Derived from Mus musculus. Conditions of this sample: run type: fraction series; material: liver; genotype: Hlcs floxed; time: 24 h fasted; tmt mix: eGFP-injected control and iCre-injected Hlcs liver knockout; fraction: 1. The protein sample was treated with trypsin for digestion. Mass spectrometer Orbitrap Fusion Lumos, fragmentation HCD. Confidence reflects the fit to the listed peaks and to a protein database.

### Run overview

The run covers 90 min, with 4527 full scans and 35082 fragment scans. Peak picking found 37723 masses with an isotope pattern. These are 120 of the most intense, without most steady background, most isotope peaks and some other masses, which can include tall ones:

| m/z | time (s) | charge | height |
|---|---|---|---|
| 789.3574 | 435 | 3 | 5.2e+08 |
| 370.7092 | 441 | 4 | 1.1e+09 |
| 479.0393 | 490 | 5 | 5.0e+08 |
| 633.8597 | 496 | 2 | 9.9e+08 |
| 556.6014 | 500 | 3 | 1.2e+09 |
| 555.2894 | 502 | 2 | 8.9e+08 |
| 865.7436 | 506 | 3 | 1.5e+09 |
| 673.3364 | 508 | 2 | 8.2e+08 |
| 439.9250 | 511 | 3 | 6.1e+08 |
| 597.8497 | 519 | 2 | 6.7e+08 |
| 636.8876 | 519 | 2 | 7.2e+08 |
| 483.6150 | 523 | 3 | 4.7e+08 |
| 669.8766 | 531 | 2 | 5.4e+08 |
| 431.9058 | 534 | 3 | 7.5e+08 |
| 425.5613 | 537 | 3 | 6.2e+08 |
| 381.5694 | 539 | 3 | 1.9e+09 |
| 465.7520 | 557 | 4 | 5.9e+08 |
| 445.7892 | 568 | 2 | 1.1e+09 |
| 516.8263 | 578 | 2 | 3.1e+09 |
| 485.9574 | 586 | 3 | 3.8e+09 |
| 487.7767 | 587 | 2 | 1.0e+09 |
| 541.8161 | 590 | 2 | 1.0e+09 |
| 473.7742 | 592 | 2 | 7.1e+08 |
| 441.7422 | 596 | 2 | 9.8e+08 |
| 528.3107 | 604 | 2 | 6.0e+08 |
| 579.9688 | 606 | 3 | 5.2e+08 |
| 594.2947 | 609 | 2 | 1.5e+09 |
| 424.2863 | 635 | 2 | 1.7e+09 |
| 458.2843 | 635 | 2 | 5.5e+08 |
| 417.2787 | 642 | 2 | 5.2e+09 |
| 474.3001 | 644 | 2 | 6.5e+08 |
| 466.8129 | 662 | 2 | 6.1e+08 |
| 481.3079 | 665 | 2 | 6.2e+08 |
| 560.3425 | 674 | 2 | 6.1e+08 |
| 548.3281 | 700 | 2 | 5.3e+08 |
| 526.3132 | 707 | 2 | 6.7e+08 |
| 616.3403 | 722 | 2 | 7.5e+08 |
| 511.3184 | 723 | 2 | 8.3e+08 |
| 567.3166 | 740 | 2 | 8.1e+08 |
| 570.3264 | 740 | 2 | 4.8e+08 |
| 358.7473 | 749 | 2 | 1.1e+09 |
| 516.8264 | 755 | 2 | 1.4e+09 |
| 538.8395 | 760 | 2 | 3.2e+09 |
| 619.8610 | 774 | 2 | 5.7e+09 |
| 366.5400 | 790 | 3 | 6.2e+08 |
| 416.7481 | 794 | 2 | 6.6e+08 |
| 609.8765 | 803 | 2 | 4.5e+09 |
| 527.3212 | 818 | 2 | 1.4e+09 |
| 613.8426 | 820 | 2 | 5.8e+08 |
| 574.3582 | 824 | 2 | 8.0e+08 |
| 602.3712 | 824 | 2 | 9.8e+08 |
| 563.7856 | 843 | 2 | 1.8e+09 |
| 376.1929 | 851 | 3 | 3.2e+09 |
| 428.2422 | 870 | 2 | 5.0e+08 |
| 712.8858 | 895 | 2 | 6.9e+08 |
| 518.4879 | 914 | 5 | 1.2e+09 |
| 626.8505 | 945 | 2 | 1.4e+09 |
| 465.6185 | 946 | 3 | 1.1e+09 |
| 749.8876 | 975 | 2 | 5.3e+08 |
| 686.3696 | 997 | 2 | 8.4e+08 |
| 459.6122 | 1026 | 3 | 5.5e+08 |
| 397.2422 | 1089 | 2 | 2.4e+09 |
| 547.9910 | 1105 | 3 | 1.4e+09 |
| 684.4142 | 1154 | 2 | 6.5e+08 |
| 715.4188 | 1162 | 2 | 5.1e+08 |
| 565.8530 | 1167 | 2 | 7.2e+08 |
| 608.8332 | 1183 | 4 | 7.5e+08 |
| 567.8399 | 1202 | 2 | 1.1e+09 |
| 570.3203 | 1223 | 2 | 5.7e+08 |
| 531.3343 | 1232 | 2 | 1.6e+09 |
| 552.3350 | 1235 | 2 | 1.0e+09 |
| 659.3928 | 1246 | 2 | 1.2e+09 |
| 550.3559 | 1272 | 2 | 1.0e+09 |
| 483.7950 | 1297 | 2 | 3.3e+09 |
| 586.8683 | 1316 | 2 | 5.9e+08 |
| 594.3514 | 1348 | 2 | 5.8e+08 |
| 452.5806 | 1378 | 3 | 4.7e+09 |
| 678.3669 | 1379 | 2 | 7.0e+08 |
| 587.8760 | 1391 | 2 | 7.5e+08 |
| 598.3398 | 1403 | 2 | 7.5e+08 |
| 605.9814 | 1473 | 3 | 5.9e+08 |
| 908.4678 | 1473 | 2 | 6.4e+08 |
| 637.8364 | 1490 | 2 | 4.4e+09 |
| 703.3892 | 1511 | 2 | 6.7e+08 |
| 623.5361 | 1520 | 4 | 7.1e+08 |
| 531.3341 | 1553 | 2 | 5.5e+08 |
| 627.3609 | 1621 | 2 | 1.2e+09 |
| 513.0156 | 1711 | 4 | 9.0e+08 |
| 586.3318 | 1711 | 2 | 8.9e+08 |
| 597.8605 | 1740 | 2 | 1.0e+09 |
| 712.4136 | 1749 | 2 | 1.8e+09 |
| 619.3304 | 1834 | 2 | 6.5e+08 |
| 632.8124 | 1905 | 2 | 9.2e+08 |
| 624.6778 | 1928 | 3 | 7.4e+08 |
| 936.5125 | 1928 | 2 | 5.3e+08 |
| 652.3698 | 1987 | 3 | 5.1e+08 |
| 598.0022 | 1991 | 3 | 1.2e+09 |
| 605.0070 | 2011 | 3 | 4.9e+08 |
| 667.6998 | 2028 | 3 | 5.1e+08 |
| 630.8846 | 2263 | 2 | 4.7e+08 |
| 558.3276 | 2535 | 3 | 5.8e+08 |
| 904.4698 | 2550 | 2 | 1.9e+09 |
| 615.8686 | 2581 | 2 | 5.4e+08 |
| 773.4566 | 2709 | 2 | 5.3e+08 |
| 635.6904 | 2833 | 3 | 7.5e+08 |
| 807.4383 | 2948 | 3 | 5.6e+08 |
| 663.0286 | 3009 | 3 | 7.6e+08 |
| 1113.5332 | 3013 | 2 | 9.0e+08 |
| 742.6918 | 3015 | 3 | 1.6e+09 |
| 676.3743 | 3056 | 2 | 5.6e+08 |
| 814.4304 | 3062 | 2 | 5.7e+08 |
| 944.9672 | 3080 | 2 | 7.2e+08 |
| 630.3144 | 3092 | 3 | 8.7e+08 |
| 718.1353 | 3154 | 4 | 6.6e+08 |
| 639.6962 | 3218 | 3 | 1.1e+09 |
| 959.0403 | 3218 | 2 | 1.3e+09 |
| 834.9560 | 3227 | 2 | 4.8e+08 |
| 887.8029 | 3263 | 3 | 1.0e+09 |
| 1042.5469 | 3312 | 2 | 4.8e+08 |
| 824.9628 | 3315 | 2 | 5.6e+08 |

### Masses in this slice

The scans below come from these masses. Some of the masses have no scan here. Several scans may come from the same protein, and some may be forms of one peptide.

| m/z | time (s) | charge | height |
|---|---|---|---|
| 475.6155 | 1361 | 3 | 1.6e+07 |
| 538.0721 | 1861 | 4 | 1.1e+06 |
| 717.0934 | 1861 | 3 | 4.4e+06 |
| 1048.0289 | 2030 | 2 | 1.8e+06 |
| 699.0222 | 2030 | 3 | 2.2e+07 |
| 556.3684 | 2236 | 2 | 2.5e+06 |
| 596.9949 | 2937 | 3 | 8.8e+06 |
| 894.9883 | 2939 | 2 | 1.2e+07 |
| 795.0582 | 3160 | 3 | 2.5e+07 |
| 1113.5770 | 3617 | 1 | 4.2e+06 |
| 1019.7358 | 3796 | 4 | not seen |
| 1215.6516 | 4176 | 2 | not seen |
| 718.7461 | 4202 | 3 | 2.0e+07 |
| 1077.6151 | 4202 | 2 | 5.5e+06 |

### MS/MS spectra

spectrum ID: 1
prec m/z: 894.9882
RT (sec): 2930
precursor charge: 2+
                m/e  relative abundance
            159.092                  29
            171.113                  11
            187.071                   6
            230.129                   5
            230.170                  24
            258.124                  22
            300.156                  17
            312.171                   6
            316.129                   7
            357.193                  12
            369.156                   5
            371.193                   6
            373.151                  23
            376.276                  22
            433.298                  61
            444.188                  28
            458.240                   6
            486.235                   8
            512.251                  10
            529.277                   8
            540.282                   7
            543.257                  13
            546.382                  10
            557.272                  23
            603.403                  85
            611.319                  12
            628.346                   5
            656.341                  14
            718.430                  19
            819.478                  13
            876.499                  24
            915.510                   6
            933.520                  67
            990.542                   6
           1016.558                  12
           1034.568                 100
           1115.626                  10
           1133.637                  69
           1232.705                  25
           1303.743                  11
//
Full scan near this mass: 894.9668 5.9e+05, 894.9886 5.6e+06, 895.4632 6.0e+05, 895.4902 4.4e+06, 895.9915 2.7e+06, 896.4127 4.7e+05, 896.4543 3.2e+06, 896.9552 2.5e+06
Potential peptides: {"LGEWAVVTGGTDGIGK[TMT6plex]": 0.99}
Source protein: Very-long-chain 3-oxoacyl-CoA reductase (Hsd17b12, O70503)
Identified fragments: 159.092 -> imm(W), 171.113 -> b2, 187.071 -> GE internal, 230.129 -> WA-CO internal, 230.170 -> cleaved tag, 258.124 -> WA internal, 300.156 -> b3, 316.129 -> EW internal, 357.193 -> WAV internal, 373.151 -> GEW internal, 376.276 -> y1, 433.298 -> y2, 444.188 -> GEWA internal, 458.240 -> a4, 486.235 -> b4, 529.277 -> a5, 546.382 -> y3, 557.272 -> b5, 603.403 -> y4, 628.346 -> a6, 656.341 -> b6, 718.430 -> y5, 819.478 -> y6, 876.499 -> y7, 915.510 -> y8-H2O, 933.520 -> y8, 1016.558 -> y9-H2O, 1034.568 -> y9, 1115.626 -> y10-H2O, 1133.637 -> y10, 1232.705 -> y11, 1303.743 -> y12

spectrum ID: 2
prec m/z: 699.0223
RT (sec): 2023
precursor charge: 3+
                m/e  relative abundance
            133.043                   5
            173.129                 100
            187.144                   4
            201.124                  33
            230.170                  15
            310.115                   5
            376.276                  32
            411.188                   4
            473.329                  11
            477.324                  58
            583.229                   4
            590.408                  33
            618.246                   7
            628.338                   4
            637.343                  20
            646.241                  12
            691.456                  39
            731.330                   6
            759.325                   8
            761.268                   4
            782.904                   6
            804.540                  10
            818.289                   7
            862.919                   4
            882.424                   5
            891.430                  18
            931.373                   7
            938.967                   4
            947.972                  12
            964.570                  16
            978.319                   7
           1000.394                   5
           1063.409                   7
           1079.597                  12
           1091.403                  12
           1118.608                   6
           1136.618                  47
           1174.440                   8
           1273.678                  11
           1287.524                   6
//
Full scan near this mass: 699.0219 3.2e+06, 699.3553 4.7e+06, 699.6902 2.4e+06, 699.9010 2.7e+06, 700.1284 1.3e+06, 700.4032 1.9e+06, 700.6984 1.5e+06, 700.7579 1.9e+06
Potential peptides: {"TVIGC[Carbamidomethyl]SGFHGDC[Carbamidomethyl]LTLTK[TMT6plex]": 0.99}
Source protein: Proteasome subunit beta type-1 (Psmb1, O09061)
Identified fragments: 133.043 -> imm(C(cam)), 173.129 -> a2, 201.124 -> b2, 230.170 -> cleaved tag, 310.115 -> HGD internal, 376.276 -> y1, 477.324 -> y2, 590.408 -> y3, 628.338 -> y9-H2O^2+, 637.343 -> y9^2+, 691.456 -> y4, 782.904 -> y12^2+, 804.540 -> y5, 862.919 -> y13^2+, 882.424 -> y14-H2O^2+, 891.430 -> y14^2+, 938.967 -> y15-H2O^2+, 947.972 -> y15^2+, 964.570 -> y6, 1079.597 -> y7, 1118.608 -> y8-H2O, 1136.618 -> y8, 1273.678 -> y9

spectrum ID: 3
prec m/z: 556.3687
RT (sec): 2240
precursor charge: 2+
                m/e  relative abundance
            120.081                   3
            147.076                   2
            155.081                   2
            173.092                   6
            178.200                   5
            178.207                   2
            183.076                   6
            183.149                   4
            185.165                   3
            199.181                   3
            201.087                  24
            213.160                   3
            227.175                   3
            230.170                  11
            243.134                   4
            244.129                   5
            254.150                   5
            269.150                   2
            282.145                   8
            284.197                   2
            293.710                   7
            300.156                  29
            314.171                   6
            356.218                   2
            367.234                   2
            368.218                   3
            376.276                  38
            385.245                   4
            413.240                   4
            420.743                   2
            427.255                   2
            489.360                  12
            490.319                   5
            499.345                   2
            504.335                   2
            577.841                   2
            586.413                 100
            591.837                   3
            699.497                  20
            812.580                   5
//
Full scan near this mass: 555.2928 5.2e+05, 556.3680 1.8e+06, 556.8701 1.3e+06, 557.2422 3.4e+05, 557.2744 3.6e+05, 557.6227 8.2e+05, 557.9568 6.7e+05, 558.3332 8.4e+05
Potential peptides: {"EAVILPIK[TMT6plex]": 0.99}
Source protein: Vacuolar protein sorting-associated protein 4B (Vps4b, P46467) (or a close relative)
Identified fragments: 173.092 -> a2, 183.076 -> b2-H2O, 185.165 -> VI-CO internal, 199.181 -> IL-CO internal, 201.087 -> b2, 213.160 -> VI internal, 227.175 -> IL internal, 230.170 -> cleaved tag, 282.145 -> b3-H2O, 284.197 -> AVI internal, 300.156 -> b3, 376.276 -> y1, 385.245 -> a4, 413.240 -> b4, 489.360 -> y2, 586.413 -> y3, 699.497 -> y4, 812.580 -> y5

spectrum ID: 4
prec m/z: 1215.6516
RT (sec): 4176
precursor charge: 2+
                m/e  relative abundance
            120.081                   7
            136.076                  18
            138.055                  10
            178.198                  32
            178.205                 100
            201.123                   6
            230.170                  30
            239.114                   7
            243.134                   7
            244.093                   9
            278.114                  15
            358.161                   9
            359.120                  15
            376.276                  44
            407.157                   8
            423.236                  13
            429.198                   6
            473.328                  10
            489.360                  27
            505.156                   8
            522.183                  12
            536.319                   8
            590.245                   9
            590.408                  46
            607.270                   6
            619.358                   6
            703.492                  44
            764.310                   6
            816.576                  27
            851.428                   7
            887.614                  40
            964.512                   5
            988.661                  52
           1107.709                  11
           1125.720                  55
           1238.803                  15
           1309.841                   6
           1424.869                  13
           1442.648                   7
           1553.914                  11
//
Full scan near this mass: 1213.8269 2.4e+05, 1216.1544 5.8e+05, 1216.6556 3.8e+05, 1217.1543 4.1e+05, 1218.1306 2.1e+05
Potential peptides: {"YNEDLELEDAIHTAILTLK[TMT6plex]": 0.99}
Source protein: Proteasome subunit alpha type-2 (Psma2, P49722)
Identified fragments: 136.076 -> imm(Y), 230.170 -> cleaved tag, 239.114 -> HT internal, 243.134 -> LE internal, 244.093 -> NE internal, 278.114 -> b2, 358.161 -> EDL internal, 359.120 -> NED internal, 376.276 -> y1, 407.157 -> b3, 423.236 -> AIHT internal, 429.198 -> LEDA internal, 489.360 -> y2, 505.156 -> b4-NH3, 522.183 -> b4, 590.408 -> y3, 703.492 -> y4, 764.310 -> b6, 816.576 -> y5, 887.614 -> y6, 988.661 -> y7, 1107.709 -> y8-H2O, 1125.720 -> y8, 1238.803 -> y9, 1309.841 -> y10, 1424.869 -> y11, 1442.648 -> b12, 1553.914 -> y12

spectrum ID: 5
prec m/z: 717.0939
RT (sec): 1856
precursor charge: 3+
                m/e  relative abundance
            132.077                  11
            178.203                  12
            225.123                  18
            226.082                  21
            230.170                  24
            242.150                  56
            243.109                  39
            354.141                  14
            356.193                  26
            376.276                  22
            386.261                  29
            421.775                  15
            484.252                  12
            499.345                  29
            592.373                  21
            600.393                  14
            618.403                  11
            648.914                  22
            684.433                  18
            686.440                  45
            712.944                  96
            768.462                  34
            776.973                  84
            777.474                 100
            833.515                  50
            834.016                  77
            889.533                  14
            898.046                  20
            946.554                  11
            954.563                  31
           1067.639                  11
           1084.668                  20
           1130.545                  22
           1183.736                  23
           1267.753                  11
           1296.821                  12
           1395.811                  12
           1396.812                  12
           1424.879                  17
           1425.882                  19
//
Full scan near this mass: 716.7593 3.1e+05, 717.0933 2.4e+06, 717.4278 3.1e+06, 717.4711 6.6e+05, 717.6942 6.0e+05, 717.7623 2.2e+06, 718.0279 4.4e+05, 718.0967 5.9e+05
Potential peptides: {"LQNQLQGAIVIERPNVK[TMT6plex]": 0.99}
Source protein: Vacuolar protein sorting-associated protein 4B (Vps4b, P46467)
Identified fragments: 225.123 -> b2-NH3, 230.170 -> cleaved tag, 242.150 -> b2, 243.109 -> QN internal, 356.193 -> b3, 376.276 -> y1, 421.775 -> y5^2+, 484.252 -> b4, 592.373 -> y8^2+, 648.914 -> y9^2+, 684.433 -> y10^2+, 686.440 -> y4, 712.944 -> y11^2+, 768.462 -> y12-NH3^2+, 776.973 -> y12^2+, 777.474 -> y12^2+ M+1, 833.515 -> y13^2+, 834.016 -> y13^2+ M+1, 954.563 -> y15^2+, 1067.639 -> y7-NH3, 1084.668 -> y7, 1183.736 -> y8, 1296.821 -> y9, 1424.879 -> y11, 1425.882 -> y11 M+1

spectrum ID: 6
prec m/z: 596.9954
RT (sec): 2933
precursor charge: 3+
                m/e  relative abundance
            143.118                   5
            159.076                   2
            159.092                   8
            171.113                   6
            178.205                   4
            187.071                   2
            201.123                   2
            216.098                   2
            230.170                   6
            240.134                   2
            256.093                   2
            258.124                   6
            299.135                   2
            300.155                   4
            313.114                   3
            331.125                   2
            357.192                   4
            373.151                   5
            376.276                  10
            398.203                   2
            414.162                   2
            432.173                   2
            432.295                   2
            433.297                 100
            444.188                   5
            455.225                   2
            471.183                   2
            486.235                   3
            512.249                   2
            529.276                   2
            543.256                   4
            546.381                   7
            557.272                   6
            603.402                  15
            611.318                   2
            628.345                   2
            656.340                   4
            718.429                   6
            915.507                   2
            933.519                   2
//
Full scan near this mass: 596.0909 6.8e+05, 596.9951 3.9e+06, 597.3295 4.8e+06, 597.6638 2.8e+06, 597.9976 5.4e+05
The same neutral mass as scan 1, at another charge and at about the same time. Shared peaks include that scan's b5, b6, y1, y2, y3, y4, y5 and y8.
Potential peptides: {"LGEWAVVTGGTDGIGK[TMT6plex]": 0.99}
Source protein: Very-long-chain 3-oxoacyl-CoA reductase (Hsd17b12, O70503)
Identified fragments: 143.118 -> a2, 159.076 -> TG internal, 159.092 -> imm(W), 171.113 -> b2, 187.071 -> GE internal, 201.123 -> VT internal, 216.098 -> TGG internal, 230.170 -> cleaved tag, 258.124 -> WA internal, 300.155 -> b3, 331.125 -> GGTD internal, 357.192 -> WAV internal, 373.151 -> GEW internal, 376.276 -> y1, 433.297 -> y2, 444.188 -> GEWA internal, 486.235 -> b4, 529.276 -> a5, 546.381 -> y3, 557.272 -> b5, 603.402 -> y4, 628.345 -> a6, 656.340 -> b6, 718.429 -> y5, 915.507 -> y8-H2O, 933.519 -> y8

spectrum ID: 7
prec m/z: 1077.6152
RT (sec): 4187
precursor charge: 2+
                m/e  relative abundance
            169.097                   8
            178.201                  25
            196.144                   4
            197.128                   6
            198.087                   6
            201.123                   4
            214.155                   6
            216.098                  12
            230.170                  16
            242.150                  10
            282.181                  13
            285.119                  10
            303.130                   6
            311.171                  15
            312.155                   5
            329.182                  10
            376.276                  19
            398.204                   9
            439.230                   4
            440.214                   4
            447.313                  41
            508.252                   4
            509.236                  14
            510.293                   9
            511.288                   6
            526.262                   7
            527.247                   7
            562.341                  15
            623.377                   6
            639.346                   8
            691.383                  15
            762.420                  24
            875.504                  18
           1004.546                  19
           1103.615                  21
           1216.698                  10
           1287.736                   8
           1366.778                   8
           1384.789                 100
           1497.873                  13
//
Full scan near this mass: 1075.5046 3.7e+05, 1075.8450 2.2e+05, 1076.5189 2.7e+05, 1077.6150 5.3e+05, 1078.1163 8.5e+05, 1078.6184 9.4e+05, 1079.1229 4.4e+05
Potential peptides: {"QLSQSLLPAIVELAEDAK[TMT6plex]": 0.99}
Source protein: Serine/threonine-protein phosphatase 2A 65 kDa regulatory subunit A alpha isoform (Ppp2r1a, Q76MZ3) (or a close relative)
Identified fragments: 169.097 -> PA internal, 198.087 -> SQ-H2O internal, 201.123 -> LS internal, 214.155 -> a2, 216.098 -> SQ internal, 230.170 -> cleaved tag, 242.150 -> b2, 282.181 -> LPA internal, 285.119 -> SQS-H2O internal, 303.130 -> SQS internal, 311.171 -> b3-H2O, 312.155 -> b3-NH3, 329.182 -> b3, 376.276 -> y1, 439.230 -> b4-H2O, 440.214 -> b4-NH3, 447.313 -> y2, 510.293 -> PAIVE internal, 526.262 -> b5-H2O, 527.247 -> b5-NH3, 562.341 -> y3, 623.377 -> PAIVEL internal, 639.346 -> b6-H2O, 691.383 -> y4, 762.420 -> y5, 875.504 -> y6, 1004.546 -> y7, 1103.615 -> y8, 1216.698 -> y9, 1287.736 -> y10, 1366.778 -> y11-H2O, 1384.789 -> y11, 1497.873 -> y12

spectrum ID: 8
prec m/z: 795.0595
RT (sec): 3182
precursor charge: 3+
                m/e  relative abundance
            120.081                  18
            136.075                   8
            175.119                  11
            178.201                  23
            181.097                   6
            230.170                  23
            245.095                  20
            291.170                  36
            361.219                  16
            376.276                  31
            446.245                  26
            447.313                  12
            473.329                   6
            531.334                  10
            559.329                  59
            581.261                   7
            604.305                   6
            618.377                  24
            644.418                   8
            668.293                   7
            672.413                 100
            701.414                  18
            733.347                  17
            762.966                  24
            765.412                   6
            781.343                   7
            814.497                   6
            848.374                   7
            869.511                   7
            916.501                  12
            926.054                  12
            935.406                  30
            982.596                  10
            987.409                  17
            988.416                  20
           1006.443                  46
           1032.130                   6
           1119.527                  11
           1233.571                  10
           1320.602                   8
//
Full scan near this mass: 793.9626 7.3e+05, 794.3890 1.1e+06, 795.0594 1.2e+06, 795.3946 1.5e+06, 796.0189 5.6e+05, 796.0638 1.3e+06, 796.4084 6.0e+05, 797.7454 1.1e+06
Potential peptides: {"[TMT6plex]-SEIIPM[Oxidation]FSNLASDEQDSVR": 0.99}
Source protein: Serine/threonine-protein phosphatase 2A 65 kDa regulatory subunit A alpha isoform (Ppp2r1a, Q76MZ3)
Identified fragments: 120.081 -> imm(F), 175.119 -> y1, 230.170 -> cleaved tag, 245.095 -> PM[Oxidation] internal, 361.219 -> y3, 446.245 -> b2, 531.334 -> a3, 559.329 -> b3, 604.305 -> y5, 644.418 -> a4, 672.413 -> b4, 733.347 -> y6, 848.374 -> y7, 916.501 -> b6, 935.406 -> y8, 1006.443 -> y9, 1119.527 -> y10, 1233.571 -> y11, 1320.602 -> y12

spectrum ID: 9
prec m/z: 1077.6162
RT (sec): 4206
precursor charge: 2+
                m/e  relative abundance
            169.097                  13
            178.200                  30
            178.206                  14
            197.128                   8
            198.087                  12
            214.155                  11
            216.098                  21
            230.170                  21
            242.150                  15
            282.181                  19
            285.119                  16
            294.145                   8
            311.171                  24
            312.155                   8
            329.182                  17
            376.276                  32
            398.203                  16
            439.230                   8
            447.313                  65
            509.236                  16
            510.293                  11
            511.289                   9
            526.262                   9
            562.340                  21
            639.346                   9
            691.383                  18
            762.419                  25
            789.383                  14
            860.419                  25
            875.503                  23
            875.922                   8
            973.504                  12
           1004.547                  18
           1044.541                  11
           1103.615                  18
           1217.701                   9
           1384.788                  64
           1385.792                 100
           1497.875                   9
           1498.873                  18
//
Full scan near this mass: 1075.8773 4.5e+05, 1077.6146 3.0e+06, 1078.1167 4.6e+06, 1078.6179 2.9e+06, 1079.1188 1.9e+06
Same precursor as scan 7 and at about the same time. Shared peaks include scan 7's y3, y4, y5, y6, y7, y8, y11 and y12.
Potential peptides: {"QLSQSLLPAIVELAEDAK[TMT6plex]": 0.99}
Source protein: Serine/threonine-protein phosphatase 2A 65 kDa regulatory subunit A alpha isoform (Ppp2r1a, Q76MZ3) (or a close relative)
Identified fragments: 169.097 -> PA internal, 198.087 -> SQ-H2O internal, 214.155 -> a2, 216.098 -> SQ internal, 230.170 -> cleaved tag, 242.150 -> b2, 282.181 -> LPA internal, 311.171 -> b3-H2O, 312.155 -> b3-NH3, 329.182 -> b3, 376.276 -> y1, 439.230 -> b4-H2O, 447.313 -> y2, 510.293 -> PAIVE internal, 526.262 -> b5-H2O, 562.340 -> y3, 639.346 -> b6-H2O, 691.383 -> y4, 762.419 -> y5, 875.503 -> y6, 1004.547 -> y7, 1103.615 -> y8, 1384.788 -> y11, 1385.792 -> y11 M+1, 1497.875 -> y12

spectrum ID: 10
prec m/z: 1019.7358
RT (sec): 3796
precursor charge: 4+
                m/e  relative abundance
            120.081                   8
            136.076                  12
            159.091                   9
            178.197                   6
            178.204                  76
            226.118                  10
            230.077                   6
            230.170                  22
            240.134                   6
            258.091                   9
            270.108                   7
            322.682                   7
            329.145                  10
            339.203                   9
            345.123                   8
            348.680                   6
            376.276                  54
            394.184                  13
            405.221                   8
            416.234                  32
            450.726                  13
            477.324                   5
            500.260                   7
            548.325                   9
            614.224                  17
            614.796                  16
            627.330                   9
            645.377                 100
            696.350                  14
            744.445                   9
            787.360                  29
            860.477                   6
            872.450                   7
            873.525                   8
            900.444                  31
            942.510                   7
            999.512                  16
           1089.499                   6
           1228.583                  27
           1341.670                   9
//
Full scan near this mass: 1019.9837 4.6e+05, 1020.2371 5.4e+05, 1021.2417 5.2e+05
Potential peptides: {"[TMT6plex]-ADPNC[Carbamidomethyl]IVNDLLTPC[Carbamidomethyl]SPGDPGAIEM[Oxidation]TWM[Oxidation]DVPGDK[TMT6plex]": 0.90}
Source protein: Vacuolar protein sorting-associated protein 4B (Vps4b, P46467)
Identified fragments: 159.091 -> imm(W), 226.118 -> PGA internal, 230.077 -> ND internal, 230.170 -> cleaved tag, 258.091 -> PC[Carbamidomethyl] internal, 270.108 -> PGD internal, 329.145 -> VND internal, 339.203 -> PGAI internal, 345.123 -> PC[Carbamidomethyl]S internal, 376.276 -> y1, 416.234 -> b2, 548.325 -> y3, 614.224 -> PC[Carbamidomethyl]SPGD internal, 627.330 -> b4, 645.377 -> y4, 744.445 -> y5, 787.360 -> b5, 872.450 -> a6, 900.444 -> b6, 942.510 -> y7-CH4SO, 999.512 -> b7, 1228.583 -> b9, 1341.670 -> b10

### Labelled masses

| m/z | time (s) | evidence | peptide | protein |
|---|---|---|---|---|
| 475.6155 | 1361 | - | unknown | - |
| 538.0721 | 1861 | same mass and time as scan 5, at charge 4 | LQNQLQGAIVIERPNVK[TMT6plex] | Vps4b |
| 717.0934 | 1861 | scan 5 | LQNQLQGAIVIERPNVK[TMT6plex] | Vps4b |
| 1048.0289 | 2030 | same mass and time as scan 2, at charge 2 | TVIGC[Carbamidomethyl]SGFHGDC[Carbamidomethyl]LTLTK[TMT6plex] | Psmb1 |
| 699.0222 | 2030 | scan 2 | TVIGC[Carbamidomethyl]SGFHGDC[Carbamidomethyl]LTLTK[TMT6plex] | Psmb1 |
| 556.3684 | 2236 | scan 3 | EAVILPIK[TMT6plex] | Vps4b (or a close relative) |
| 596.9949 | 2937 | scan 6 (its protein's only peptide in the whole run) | LGEWAVVTGGTDGIGK[TMT6plex] | Hsd17b12 (rests on one peptide) |
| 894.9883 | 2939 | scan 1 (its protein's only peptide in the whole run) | LGEWAVVTGGTDGIGK[TMT6plex] | Hsd17b12 (rests on one peptide) |
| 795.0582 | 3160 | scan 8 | [TMT6plex]-SEIIPM[Oxidation]FSNLASDEQDSVR | Ppp2r1a |
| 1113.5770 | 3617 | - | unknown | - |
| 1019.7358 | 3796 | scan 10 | [TMT6plex]-ADPNC[Carbamidomethyl]IVNDLLTPC[Carbamidomethyl]SPGDPGAIEM[Oxidation]TWM[Oxidation]DVPGDK[TMT6plex] | Vps4b |
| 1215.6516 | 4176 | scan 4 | YNEDLELEDAIHTAILTLK[TMT6plex] | Psma2 |
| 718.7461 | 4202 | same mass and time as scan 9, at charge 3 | QLSQSLLPAIVELAEDAK[TMT6plex] | Ppp2r1a (or a close relative) |
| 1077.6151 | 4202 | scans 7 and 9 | QLSQSLLPAIVELAEDAK[TMT6plex] | Ppp2r1a (or a close relative) |

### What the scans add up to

- Scans 3, 5 and 10: 3 peptides of Vacuolar protein sorting-associated protein 4B (Vps4b, P46467). These scans cover residues 116-132, 148-155 and 371-403 of its 444 residues. 1 of the peptides could also come from a close relative.
- Scans 7, 8 and 9: 2 peptides of Serine/threonine-protein phosphatase 2A 65 kDa regulatory subunit A alpha isoform (Ppp2r1a, Q76MZ3). These scans cover residues 203-221 and 399-416 of its 589 residues. 1 of the peptides could also come from a close relative.